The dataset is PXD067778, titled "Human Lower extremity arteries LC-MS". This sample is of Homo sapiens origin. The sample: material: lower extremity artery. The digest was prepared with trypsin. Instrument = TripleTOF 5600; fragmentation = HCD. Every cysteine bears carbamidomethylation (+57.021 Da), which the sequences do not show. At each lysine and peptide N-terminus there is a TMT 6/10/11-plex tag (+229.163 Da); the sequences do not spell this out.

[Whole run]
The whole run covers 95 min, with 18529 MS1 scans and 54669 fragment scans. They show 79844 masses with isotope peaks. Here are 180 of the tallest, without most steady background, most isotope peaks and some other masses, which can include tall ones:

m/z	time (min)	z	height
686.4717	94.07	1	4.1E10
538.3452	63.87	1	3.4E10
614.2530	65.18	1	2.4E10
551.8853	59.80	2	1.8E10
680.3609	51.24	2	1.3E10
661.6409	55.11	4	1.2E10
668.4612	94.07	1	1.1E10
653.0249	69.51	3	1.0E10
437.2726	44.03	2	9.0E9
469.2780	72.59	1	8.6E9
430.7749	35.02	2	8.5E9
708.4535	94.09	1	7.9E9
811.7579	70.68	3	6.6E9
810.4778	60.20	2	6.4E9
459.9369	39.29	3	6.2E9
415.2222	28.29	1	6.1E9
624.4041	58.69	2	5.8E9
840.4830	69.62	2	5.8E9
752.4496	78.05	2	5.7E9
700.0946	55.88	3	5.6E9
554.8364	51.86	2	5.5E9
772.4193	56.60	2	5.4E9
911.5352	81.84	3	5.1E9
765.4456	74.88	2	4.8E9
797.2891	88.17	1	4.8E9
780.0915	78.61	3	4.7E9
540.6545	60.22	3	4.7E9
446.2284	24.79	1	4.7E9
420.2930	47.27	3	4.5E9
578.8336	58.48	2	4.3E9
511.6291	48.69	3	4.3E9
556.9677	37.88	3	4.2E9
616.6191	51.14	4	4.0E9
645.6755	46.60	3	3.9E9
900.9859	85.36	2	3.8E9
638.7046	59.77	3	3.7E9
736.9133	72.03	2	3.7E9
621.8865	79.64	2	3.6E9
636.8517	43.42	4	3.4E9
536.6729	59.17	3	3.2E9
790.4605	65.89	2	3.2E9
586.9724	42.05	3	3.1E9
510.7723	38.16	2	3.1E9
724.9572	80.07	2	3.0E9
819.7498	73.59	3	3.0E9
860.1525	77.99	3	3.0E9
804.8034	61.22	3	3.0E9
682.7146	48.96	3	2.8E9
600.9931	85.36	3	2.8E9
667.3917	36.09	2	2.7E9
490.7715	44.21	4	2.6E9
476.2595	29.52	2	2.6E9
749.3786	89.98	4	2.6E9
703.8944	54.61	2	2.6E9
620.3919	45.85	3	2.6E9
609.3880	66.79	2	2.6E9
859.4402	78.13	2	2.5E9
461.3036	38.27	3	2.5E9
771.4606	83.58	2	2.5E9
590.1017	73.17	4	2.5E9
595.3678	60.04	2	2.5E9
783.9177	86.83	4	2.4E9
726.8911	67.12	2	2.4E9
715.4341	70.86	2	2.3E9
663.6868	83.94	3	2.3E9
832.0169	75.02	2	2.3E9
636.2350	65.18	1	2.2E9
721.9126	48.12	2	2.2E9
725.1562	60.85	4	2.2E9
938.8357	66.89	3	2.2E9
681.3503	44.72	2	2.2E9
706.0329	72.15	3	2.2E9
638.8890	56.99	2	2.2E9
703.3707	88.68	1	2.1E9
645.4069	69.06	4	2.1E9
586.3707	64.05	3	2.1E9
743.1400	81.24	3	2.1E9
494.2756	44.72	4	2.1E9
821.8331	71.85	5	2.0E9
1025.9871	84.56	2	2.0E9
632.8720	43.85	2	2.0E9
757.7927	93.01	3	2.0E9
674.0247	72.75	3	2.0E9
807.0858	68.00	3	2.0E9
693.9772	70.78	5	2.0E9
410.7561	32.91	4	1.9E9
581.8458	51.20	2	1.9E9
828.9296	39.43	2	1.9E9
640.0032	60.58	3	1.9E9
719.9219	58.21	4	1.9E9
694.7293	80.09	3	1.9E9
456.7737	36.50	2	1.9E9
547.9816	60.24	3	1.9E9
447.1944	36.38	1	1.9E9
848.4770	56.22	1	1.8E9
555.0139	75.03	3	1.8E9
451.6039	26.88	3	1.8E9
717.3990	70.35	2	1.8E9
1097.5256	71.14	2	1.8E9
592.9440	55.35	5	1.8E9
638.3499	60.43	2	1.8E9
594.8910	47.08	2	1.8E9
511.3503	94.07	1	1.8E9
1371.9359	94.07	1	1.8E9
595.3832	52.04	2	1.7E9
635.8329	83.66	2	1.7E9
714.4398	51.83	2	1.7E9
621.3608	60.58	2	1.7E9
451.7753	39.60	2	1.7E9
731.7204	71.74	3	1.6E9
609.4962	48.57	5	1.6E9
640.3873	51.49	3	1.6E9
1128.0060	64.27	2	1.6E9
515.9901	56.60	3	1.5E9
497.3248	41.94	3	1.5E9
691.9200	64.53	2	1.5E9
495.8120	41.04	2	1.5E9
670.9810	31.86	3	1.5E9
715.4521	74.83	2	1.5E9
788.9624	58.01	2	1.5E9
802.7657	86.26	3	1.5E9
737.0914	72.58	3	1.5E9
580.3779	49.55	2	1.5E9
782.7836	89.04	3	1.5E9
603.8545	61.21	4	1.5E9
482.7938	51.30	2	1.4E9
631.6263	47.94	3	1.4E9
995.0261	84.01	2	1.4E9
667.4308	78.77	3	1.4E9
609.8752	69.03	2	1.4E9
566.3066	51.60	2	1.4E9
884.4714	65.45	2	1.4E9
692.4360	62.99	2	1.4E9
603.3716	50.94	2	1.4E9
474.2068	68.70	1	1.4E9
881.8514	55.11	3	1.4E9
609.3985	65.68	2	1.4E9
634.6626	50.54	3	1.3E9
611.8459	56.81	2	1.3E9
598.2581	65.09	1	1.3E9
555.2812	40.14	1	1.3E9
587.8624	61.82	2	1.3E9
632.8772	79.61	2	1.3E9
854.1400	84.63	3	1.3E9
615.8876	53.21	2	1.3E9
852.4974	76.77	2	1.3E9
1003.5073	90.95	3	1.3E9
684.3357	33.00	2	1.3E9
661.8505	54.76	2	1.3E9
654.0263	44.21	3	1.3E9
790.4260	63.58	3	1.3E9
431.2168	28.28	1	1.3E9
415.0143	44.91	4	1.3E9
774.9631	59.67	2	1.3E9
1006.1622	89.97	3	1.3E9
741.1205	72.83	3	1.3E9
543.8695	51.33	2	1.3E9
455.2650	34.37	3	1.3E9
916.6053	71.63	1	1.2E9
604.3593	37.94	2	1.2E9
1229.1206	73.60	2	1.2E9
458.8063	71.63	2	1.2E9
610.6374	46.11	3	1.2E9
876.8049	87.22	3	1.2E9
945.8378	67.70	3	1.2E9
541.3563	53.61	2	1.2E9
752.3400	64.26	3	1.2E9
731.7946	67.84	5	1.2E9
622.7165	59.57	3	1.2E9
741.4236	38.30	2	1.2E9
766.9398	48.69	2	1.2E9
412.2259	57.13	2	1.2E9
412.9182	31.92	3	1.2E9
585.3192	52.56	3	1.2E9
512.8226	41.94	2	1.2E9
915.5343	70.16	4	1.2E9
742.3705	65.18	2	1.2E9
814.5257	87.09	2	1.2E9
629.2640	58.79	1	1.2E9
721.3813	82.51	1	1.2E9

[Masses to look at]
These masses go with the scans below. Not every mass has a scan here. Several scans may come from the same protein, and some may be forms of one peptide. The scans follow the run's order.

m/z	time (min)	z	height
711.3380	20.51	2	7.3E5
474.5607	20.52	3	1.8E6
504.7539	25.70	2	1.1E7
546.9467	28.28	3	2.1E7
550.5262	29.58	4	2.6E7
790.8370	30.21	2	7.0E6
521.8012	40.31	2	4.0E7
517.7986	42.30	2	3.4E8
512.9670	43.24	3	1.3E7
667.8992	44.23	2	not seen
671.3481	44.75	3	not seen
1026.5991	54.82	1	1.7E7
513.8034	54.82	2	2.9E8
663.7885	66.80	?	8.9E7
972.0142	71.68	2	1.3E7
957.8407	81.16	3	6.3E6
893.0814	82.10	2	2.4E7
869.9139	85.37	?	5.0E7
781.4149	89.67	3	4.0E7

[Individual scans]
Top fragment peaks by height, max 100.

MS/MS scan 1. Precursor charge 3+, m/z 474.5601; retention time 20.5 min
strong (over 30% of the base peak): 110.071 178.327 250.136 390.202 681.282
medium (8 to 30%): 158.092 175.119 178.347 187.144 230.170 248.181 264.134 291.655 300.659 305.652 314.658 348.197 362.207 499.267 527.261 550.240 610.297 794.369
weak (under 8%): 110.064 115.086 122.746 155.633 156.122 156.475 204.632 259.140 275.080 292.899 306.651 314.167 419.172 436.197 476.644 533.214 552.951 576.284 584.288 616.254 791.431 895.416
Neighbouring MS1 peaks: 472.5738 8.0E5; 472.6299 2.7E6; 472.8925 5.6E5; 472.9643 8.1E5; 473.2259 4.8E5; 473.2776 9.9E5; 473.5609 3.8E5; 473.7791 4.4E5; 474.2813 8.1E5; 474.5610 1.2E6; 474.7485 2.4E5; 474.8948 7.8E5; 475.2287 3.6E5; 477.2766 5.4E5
Interpreted peaks: 175.119 = y1, 436.197 = y3, 550.240 = y4, 681.282 = y5, 794.369 = y6, 895.416 = y7, 390.202 = b1, 527.261 = b2, 264.134 = b2^2+, 314.658 = b3^2+, 158.092 = y1-NH3, 259.140 = y2-NH3, 419.172 = y3-NH3, 533.214 = y4-NH3, 610.297 = b3-H2O, 305.652 = b3-H2O^2+, 362.207 = a1, 499.267 = a2, 275.080 = NC internal, 110.071 = imm(H), 230.170 = cleaved tag
Leading candidate: CHTIMNCTR, 0.99
Source protein: Succinate dehydrogenase [ubiquinone] iron-sulfur subunit, mitochondrial (SDHB, P21912)

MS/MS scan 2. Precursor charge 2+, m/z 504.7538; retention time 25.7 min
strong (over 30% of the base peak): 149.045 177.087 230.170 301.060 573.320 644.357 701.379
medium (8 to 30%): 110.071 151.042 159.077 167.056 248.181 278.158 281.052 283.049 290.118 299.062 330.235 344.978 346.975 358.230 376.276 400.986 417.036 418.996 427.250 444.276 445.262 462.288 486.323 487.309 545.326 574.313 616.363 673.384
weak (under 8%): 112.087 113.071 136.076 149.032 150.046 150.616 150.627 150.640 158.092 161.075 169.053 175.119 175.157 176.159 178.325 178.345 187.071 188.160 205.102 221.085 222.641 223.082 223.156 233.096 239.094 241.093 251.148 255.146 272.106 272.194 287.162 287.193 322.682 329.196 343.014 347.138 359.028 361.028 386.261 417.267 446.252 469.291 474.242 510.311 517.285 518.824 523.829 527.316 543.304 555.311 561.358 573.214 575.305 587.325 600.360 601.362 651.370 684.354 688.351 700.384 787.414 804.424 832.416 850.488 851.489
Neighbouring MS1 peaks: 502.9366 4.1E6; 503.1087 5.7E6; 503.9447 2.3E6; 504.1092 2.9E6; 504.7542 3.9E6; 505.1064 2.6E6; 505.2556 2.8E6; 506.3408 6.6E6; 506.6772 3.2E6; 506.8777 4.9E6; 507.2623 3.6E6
Interpreted peaks: 177.087 = y2, 287.193 = b1, 358.230 = b2, 445.262 = b3, 573.320 = b4, 644.357 = b5, 701.379 = b6, 832.416 = b7, 159.077 = y2-H2O, 290.118 = y3-H2O, 347.138 = y4-H2O, 427.250 = b3-H2O, 555.311 = b4-H2O, 684.354 = b6-NH3, 330.235 = a2, 417.267 = a3, 545.326 = a4, 616.363 = a5, 673.384 = a6, 804.424 = a7, 230.170 = cleaved tag
Leading candidate: GASQAGMTG, 0.99
Source protein: Transgelin (TAGLN, Q01995) (or a close relative)

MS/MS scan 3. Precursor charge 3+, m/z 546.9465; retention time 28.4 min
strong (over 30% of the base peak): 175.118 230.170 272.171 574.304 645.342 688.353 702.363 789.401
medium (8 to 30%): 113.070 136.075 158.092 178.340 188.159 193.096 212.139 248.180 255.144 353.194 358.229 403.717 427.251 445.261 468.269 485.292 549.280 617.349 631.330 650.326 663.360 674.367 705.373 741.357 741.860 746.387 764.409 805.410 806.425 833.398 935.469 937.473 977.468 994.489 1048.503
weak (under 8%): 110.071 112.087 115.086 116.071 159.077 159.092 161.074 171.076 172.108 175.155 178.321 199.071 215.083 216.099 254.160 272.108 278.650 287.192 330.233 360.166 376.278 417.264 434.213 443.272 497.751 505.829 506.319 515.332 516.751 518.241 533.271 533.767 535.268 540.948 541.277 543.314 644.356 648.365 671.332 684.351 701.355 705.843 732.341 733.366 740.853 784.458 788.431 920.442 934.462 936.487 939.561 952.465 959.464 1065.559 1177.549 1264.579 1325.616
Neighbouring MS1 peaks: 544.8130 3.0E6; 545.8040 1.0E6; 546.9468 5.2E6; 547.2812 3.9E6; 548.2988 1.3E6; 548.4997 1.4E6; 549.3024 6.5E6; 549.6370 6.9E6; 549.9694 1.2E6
Against scan 2, this peptide measures about 630.32 Da heavier. Shared peaks include scan 2's b1, b2 and b3.
Interpreted peaks: 175.118 = y1, 272.171 = y2, 485.292 = y4, 648.365 = y5, 705.373 = y6, 353.194 = y6^2+, 806.425 = y7, 403.717 = y7^2+, 937.473 = y8, 994.489 = y9, 497.751 = y9^2+, 533.271 = y10^2+, 287.192 = b1, 358.229 = b2, 445.261 = b3, 574.304 = b4, 645.342 = b5, 702.363 = b6, 833.398 = b7, 934.462 = b8, 158.092 = y1-NH3, 254.160 = y2-H2O, 255.144 = y2-NH3, 468.269 = y4-NH3, 631.330 = y5-NH3, 688.353 = y6-NH3, 788.431 = y7-H2O, 789.401 = y7-NH3, 920.442 = y8-NH3, 977.468 = y9-NH3, 1048.503 = y10-NH3, 1177.549 = y11-NH3, 1264.579 = y12-NH3, 427.251 = b3-H2O, 684.351 = b6-H2O, 330.233 = a2, 417.264 = a3, 617.349 = a5, 674.367 = a6, 805.410 = a7, 540.948 = p-H2O^3+, 541.277 = p-NH3^3+, 159.077 = AS internal, 434.213 = GYGR internal, 112.087 = imm(R-NH3), 136.075 = imm(Y), 230.170 = cleaved tag
Leading candidate: GASQ(deam)AGMTGYGRPR, 0.99
Source protein: Transgelin (TAGLN, Q01995)

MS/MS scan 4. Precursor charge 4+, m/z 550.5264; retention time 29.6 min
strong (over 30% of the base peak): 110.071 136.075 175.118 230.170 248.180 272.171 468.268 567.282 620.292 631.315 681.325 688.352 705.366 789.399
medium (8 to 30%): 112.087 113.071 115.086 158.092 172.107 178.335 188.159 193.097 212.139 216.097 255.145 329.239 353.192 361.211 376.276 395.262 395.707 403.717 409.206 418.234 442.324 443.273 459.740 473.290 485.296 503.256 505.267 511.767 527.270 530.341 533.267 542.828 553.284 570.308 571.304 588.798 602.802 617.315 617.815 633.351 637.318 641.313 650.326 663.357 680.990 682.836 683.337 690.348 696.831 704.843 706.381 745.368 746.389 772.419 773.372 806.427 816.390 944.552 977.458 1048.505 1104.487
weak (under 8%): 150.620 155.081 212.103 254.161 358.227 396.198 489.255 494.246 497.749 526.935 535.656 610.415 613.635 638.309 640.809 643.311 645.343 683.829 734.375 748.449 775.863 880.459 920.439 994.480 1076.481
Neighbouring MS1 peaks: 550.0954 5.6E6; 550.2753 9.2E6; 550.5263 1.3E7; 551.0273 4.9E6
Against scan 3, the neutral mass is about 560.26 Da heavier. Shared peaks include scan 3's y4, y6, y6^2+, y7, y7^2+, y9, y9^2+ and y10^2+.
Interpreted peaks: 175.118 = y1, 272.171 = y2, 485.296 = y4, 705.366 = y6, 353.192 = y6^2+, 806.427 = y7, 403.717 = y7^2+, 994.480 = y9, 497.749 = y9^2+, 533.267 = y10^2+, 640.809 = y12^2+, 704.843 = y14^2+, 396.198 = b5^2+, 643.311 = b17^3+, 158.092 = y1-NH3, 254.161 = y2-H2O, 255.145 = y2-NH3, 468.268 = y4-NH3, 688.352 = y6-NH3, 789.399 = y7-NH3, 920.439 = y8-NH3, 977.458 = y9-NH3, 1048.505 = y10-NH3, 503.256 = b3-H2O, 571.304 = b4-CH4SO, 216.097 = GAS internal, 112.087 = imm(R-NH3), 136.075 = imm(Y), 230.170 = cleaved tag
Leading candidate: M(ox)GSNRGASQAGMTGYGRPR, 0.99
Source protein: Transgelin (TAGLN, Q01995)

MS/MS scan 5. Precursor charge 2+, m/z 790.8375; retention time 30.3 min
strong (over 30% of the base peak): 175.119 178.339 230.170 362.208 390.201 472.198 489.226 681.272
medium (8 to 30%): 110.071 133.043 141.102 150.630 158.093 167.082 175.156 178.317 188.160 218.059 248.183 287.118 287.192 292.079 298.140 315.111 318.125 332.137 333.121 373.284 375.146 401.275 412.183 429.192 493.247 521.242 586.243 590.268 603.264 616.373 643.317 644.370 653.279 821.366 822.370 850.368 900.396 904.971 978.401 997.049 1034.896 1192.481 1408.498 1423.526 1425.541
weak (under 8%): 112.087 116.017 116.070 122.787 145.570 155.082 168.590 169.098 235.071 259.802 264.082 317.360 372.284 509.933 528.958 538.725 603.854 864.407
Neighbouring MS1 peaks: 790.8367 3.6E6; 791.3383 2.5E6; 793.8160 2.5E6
Interpreted peaks: 175.119 = y1, 489.226 = y4, 603.264 = y5, 900.396 = y8, 390.201 = b1, 521.242 = b2, 681.272 = b3, 978.401 = b6, 158.093 = y1-NH3, 318.125 = y2-NH3, 375.146 = y3-NH3, 472.198 = y4-NH3, 586.243 = y5-NH3, 362.208 = a1, 493.247 = a2, 653.279 = a3, 298.140 = PAE internal, 315.111 = PGC internal, 412.183 = PAEN internal, 112.087 = imm(R-NH3), 133.043 = imm(C(cam)), 230.170 = cleaved tag
Leading candidate: CMCPAENPGCR, 0.99
Source protein: Fibulin-5 (FBLN5, Q9UBX5)

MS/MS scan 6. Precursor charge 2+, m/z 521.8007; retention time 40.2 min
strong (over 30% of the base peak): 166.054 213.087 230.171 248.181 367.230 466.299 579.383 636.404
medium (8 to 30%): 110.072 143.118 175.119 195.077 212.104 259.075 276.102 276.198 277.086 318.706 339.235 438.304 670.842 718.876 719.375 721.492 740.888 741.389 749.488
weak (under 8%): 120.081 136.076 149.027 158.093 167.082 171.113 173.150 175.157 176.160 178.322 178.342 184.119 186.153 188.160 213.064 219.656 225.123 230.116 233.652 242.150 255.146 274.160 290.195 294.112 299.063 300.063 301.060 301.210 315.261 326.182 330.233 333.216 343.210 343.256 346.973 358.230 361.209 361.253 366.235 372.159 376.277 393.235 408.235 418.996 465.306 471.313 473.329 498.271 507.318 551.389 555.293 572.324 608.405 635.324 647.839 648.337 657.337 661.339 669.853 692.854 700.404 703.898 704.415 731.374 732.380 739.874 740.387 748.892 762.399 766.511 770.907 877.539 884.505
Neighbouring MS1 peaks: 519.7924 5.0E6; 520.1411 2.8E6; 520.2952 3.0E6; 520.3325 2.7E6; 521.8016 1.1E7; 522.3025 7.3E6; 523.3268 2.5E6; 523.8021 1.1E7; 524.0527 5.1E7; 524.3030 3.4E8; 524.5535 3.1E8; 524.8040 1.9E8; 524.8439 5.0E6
Interpreted peaks: 166.054 = y1, 294.112 = y2, 367.230 = b1, 466.299 = b2, 579.383 = b3, 636.404 = b4, 318.706 = b4^2+, 749.488 = b5, 230.116 = y2-CH4SO, 276.102 = y2-H2O, 277.086 = y2-NH3, 339.235 = a1, 438.304 = a2, 551.389 = a3, 608.405 = a4, 721.492 = a5, 143.118 = IG-CO internal, 171.113 = IG internal, 242.150 = LQ internal, 110.072 = imm(H), 230.171 = cleaved tag
Leading candidate: HVIGLQM(ox), 0.99
Source protein: Transgelin (TAGLN, Q01995)

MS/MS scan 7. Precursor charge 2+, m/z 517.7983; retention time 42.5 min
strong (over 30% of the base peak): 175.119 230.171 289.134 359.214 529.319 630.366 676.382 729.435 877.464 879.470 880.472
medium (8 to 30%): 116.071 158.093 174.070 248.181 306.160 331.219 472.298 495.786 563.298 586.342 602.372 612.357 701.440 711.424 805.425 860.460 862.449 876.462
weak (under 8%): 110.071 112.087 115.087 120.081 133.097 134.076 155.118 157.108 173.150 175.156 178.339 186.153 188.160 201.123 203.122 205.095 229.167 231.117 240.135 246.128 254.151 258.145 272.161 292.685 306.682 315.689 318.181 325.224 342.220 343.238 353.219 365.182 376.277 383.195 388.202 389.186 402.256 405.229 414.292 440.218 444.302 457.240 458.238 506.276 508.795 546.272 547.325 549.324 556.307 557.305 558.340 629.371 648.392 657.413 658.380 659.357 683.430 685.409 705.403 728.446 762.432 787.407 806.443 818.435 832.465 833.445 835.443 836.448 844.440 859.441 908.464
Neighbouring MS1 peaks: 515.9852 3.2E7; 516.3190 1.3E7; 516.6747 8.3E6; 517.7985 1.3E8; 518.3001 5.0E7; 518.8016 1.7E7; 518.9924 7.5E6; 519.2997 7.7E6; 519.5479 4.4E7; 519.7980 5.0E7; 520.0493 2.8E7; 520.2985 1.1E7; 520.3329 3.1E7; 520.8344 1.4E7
Interpreted peaks: 175.119 = y1, 306.160 = y2, 405.229 = y3, 506.276 = y4, 563.298 = y5, 676.382 = y6, 359.214 = b1, 472.298 = b2, 529.319 = b3, 630.366 = b4, 729.435 = b5, 157.108 = y1-H2O, 158.093 = y1-NH3, 289.134 = y2-NH3, 388.202 = y3-NH3, 546.272 = y5-NH3, 659.357 = y6-NH3, 612.357 = b4-H2O, 711.424 = b5-H2O, 331.219 = a1, 444.302 = a2, 602.372 = a4, 701.440 = a5, 508.795 = p-H2O^2+, 201.123 = TV internal, 203.122 = VM-CO internal, 231.117 = VM internal, 240.135 = GTV-H2O internal, 254.151 = LGT-H2O internal, 258.145 = GTV internal, 272.161 = LGT internal, 389.186 = GTVM internal, 112.087 = imm(R-NH3), 230.171 = cleaved tag
Leading candidate: ELGTVMR, 0.99
Source protein: Calmodulin-1 (CALM1, P0DP23) (or a close relative)

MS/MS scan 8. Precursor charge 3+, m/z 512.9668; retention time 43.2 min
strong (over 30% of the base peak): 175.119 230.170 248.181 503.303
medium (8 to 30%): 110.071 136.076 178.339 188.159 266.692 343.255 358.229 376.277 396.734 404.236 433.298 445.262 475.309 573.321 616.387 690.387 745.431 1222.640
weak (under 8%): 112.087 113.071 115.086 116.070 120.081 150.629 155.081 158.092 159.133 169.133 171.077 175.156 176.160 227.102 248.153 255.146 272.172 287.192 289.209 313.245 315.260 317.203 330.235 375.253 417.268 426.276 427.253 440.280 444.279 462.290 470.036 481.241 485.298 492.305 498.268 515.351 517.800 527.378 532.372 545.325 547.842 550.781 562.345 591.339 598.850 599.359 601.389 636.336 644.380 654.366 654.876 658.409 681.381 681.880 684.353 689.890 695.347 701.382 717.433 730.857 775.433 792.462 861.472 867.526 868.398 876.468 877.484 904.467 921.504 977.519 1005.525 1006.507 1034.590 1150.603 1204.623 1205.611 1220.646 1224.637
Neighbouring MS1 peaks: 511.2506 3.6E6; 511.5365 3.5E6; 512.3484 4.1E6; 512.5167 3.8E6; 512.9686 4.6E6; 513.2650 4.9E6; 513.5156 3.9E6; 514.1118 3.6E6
Interpreted peaks: 175.119 = y1, 266.692 = y2^2+, 792.462 = y4, 396.734 = y4^2+, 921.504 = y5, 1034.590 = y6, 517.800 = y6^2+, 317.203 = b1, 404.236 = b2, 503.303 = b3, 616.387 = b4, 745.431 = b5, 876.468 = b6, 1005.525 = b7, 158.092 = y1-NH3, 515.351 = y2-NH3, 775.433 = y4-NH3, 485.298 = b3-H2O, 289.209 = a1, 475.309 = a3, 717.433 = a5, 977.519 = a7, 112.087 = imm(R-NH3), 230.170 = cleaved tag
Leading candidate: SSVLEMEKR, 0.99
Source protein: Protein phosphatase 1 regulatory subunit 12B (PPP1R12B, O60237)

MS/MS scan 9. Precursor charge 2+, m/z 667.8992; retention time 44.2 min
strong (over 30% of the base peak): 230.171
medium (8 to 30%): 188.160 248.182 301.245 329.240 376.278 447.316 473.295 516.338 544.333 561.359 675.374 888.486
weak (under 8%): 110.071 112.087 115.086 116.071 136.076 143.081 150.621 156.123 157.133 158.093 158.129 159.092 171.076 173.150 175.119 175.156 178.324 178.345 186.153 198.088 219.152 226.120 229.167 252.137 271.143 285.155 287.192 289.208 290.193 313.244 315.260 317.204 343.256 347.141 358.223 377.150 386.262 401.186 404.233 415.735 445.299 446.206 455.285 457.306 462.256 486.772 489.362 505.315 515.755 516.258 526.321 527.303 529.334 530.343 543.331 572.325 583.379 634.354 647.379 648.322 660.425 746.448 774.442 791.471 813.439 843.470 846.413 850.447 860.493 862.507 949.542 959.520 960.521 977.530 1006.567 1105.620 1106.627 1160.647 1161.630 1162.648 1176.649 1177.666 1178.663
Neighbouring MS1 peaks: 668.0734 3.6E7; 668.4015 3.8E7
Interpreted peaks: 376.278 = y1, 447.316 = y2, 561.359 = y3, 660.425 = y4, 791.471 = y5, 862.507 = y6, 949.542 = y7, 1006.567 = y8, 329.240 = b1, 386.262 = b2, 473.295 = b3, 544.333 = b4, 675.374 = b5, 774.442 = b6, 888.486 = b7, 959.520 = b8, 455.285 = b3-H2O, 526.321 = b4-H2O, 301.245 = a1, 445.299 = a3, 516.338 = a4, 647.379 = a5, 746.448 = a6, 860.493 = a7, 285.155 = VNA internal, 347.141 = GSAM internal, 230.171 = cleaved tag, 960.521 = b8 M+1
Leading candidate: VGSAMVNAK, 0.99
Source protein: Coagulation factor XIII A chain (F13A1, P00488)

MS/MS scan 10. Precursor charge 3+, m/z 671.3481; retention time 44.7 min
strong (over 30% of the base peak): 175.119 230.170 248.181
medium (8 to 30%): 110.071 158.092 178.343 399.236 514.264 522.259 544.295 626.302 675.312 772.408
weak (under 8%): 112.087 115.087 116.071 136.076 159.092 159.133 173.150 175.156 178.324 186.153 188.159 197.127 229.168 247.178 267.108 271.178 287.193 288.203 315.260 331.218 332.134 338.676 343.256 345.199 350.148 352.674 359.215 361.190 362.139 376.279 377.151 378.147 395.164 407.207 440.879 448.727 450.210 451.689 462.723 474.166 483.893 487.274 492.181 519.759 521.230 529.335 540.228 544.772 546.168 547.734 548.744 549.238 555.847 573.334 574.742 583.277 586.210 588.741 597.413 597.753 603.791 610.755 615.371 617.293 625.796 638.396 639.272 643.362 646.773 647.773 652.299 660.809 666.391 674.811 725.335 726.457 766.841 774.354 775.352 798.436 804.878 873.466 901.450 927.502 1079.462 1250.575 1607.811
Interpreted peaks: none
Leading candidate: not identified

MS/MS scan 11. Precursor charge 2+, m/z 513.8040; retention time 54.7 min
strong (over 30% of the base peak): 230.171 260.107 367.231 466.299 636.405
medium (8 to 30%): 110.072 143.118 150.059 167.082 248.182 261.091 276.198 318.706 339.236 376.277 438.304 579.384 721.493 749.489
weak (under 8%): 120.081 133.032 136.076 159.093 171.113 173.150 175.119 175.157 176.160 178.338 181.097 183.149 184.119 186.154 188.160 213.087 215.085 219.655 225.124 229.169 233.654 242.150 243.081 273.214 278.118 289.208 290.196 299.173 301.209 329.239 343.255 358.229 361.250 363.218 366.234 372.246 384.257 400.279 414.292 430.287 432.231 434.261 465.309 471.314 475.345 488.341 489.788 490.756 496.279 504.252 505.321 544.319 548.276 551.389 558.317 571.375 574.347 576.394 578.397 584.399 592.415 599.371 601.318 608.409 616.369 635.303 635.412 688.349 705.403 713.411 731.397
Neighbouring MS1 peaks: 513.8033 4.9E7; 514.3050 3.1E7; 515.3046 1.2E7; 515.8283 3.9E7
Relative to scan 6, the neutral mass is about 15.99 Da lighter. Recurring here: that scan's b1, b2, b3, b4, b4^2+ and b5. Moved by the same mass: scan 6's y1 to 150.059, y2 to 278.118.
Interpreted peaks: 150.059 = y1, 278.118 = y2, 367.231 = b1, 466.299 = b2, 579.384 = b3, 636.405 = b4, 318.706 = b4^2+, 749.489 = b5, 260.107 = y2-H2O, 261.091 = y2-NH3, 339.236 = a1, 438.304 = a2, 551.389 = a3, 608.409 = a4, 721.493 = a5, 143.118 = IG-CO internal, 171.113 = IG internal, 242.150 = LQ internal, 299.173 = GLQ internal, 110.072 = imm(H), 230.171 = cleaved tag
Leading candidate: HVIGLQM, 0.98
Source protein: Transgelin (TAGLN, Q01995)

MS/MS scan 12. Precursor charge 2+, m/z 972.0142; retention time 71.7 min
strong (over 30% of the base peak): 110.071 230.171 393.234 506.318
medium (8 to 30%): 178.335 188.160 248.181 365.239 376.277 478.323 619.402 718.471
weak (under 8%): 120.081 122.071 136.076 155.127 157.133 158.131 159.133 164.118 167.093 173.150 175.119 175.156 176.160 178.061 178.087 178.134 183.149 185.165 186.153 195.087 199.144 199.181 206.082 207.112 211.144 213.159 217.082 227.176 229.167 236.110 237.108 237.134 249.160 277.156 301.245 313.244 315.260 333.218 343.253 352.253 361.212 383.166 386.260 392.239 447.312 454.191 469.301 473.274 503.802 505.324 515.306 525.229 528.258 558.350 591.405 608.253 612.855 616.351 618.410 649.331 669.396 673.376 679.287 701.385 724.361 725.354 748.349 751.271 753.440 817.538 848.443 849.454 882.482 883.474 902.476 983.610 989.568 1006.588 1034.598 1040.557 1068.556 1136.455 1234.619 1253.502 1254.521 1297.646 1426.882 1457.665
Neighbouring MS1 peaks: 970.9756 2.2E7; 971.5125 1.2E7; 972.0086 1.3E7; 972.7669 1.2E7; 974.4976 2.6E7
Interpreted peaks: none
Leading candidate: no confident match

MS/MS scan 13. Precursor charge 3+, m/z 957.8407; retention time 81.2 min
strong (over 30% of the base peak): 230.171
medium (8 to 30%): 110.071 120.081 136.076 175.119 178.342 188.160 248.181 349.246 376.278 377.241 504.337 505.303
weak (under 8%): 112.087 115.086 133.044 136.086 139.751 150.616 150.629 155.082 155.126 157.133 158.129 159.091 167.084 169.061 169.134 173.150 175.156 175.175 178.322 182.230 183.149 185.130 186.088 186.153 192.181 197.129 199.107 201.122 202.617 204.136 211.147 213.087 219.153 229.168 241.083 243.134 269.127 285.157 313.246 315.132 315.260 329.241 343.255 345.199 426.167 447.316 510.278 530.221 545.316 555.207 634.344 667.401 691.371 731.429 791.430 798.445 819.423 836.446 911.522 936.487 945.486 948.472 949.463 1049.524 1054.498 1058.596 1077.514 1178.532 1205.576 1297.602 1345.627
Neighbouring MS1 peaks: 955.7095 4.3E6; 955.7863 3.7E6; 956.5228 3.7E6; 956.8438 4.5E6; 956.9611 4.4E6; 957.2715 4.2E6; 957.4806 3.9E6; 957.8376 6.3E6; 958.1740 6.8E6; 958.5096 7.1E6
Interpreted peaks: 376.278 = y1, 447.316 = y2, 504.337 = y3, 667.401 = y4, 798.445 = y5, 911.522 = y6, 377.241 = b1, 505.303 = b2, 634.344 = b3, 691.371 = b4, 819.423 = b5, 948.472 = b6, 1077.514 = b7, 945.486 = b14^2+, 1345.627 = b9-NH3, 936.487 = b14-H2O^2+, 349.246 = a1, 791.430 = a5, 1049.524 = a7, 315.132 = QEG internal, 112.087 = imm(R-NH3), 120.081 = imm(F), 136.076 = imm(Y), 230.171 = cleaved tag
Leading candidate: FQEGQEEERLALETALMYGAK, 0.99
Source protein: Coagulation factor XIII A chain (F13A1, P00488)

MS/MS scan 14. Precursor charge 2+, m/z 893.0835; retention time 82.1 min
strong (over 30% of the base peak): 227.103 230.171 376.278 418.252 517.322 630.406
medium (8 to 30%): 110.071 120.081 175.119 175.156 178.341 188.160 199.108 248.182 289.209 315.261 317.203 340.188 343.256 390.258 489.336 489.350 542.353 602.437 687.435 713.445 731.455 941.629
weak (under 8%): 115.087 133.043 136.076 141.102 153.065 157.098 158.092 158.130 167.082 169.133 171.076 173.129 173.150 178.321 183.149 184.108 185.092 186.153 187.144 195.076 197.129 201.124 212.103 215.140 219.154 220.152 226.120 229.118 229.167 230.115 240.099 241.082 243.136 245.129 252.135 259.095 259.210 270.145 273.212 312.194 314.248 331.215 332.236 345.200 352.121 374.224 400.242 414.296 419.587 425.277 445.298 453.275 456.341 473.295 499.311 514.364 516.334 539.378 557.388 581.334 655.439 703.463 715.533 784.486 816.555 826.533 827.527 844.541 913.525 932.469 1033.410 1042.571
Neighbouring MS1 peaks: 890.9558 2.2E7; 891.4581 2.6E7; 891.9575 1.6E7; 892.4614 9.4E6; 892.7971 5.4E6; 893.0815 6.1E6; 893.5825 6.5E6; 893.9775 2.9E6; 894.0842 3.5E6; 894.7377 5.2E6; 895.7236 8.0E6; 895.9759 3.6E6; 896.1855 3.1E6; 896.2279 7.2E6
Interpreted peaks: 376.278 = y1, 715.533 = y4, 941.629 = y6, 317.203 = b1, 418.252 = b2, 517.322 = b3, 630.406 = b4, 731.455 = b5, 844.541 = b6, 400.242 = b2-H2O, 499.311 = b3-H2O, 713.445 = b5-H2O, 826.533 = b6-H2O, 289.209 = a1, 390.258 = a2, 703.463 = a5, 312.194 = TIP internal, 340.188 = IPE internal, 425.277 = LTIP internal, 453.275 = IPEI internal, 230.171 = cleaved tag
Leading candidate: STVLTIPEIIIK, 0.99
Source protein: Coagulation factor XIII A chain (F13A1, P00488)

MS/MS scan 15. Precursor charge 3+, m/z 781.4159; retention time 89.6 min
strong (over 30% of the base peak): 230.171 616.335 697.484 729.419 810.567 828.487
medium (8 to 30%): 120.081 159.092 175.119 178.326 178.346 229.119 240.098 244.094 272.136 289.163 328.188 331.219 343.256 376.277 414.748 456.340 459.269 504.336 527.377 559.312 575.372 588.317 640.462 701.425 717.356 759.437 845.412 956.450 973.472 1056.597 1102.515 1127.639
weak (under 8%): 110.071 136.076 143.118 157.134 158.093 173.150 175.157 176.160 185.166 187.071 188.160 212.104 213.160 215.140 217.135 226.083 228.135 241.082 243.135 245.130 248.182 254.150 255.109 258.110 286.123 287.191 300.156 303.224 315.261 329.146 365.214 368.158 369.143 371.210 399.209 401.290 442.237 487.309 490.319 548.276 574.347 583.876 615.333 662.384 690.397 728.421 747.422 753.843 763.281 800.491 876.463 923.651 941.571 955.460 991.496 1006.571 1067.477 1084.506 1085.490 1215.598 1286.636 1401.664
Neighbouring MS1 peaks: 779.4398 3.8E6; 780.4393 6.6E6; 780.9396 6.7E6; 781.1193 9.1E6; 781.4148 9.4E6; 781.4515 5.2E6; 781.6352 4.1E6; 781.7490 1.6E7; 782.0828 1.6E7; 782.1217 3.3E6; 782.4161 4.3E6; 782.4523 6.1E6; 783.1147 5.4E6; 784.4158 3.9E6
Interpreted peaks: 175.119 = y1, 289.163 = y2, 459.269 = y4, 588.317 = y5, 717.356 = y6, 845.412 = y7, 973.472 = y8, 1102.515 = y9, 1215.598 = y10, 1286.636 = y11, 1401.664 = y12, 331.219 = b1, 559.312 = b3, 616.335 = b4, 729.419 = b5, 828.487 = b6, 941.571 = b7, 1056.597 = b8, 1127.639 = b9, 158.093 = y1-NH3, 272.136 = y2-NH3, 442.237 = y4-NH3, 955.460 = y8-H2O, 956.450 = y8-NH3, 1084.506 = y9-H2O, 1085.490 = y9-NH3, 303.224 = a1, 701.425 = a5, 800.491 = a6, 185.166 = IV-CO internal, 187.071 = DA internal, 213.160 = IV internal, 215.140 = LE-CO internal, 228.135 = IN internal, 229.119 = LD internal, 240.098 = EQ-H2O internal, 243.135 = LE internal, 258.110 = EQ internal, 286.123 = PMG internal, 300.156 = LDA internal, 328.188 = VLD internal, 399.209 = PMGI internal, 230.171 = cleaved tag
Leading candidate: TPMGIVLDALEQQEEGINR, 0.99
Source protein: PRA1 family protein 3 (ARL6IP5, O75915)
Probably co-isolated: ILAIGLINEALDEGDAQK [z=3] - 376.277 = y1, 456.340 = b2, 504.336 = y2, 527.377 = b3, 575.372 = y3, 640.462 = b4, 690.397 = y4, 697.484 = b5, 747.422 = y5, 810.567 = b6, 876.463 = y6, 923.651 = b7, 991.496 = y7

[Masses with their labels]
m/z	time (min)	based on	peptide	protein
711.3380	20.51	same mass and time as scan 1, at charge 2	CHTIMNCTR	SDHB
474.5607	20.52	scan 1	CHTIMNCTR	SDHB
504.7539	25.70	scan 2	GASQAGMTG	TAGLN (or a close relative)
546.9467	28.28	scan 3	GASQ(deam)AGMTGYGRPR	TAGLN
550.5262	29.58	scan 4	M(ox)GSNRGASQAGMTGYGRPR	TAGLN
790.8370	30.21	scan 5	CMCPAENPGCR	FBLN5
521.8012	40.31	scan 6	HVIGLQM(ox)	TAGLN
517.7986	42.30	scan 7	ELGTVMR	CALM1 (or a close relative)
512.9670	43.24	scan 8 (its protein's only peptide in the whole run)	SSVLEMEKR	PPP1R12B (rests on one peptide)
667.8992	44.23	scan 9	VGSAMVNAK	F13A1
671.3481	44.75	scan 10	unlabelled	-
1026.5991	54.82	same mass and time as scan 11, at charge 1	HVIGLQM	TAGLN
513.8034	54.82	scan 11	HVIGLQM	TAGLN
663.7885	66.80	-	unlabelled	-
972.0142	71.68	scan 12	unlabelled	-
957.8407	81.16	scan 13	FQEGQEEERLALETALMYGAK	F13A1
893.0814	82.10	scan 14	STVLTIPEIIIK	F13A1
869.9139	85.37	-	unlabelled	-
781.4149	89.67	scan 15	TPMGIVLDALEQQEEGINR	ARL6IP5

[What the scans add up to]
- Scans 2, 3, 4, 6 and 11: 4 peptides of Transgelin (TAGLN, Q01995). These scans cover residues 173-197 of its 201 residues. 1 of the peptides could also come from a close relative.
- Scans 9, 13 and 14: 3 peptides of Coagulation factor XIII A chain (F13A1, P00488). These scans cover residues 262-270, 484-504 and 625-636 of its 732 residues.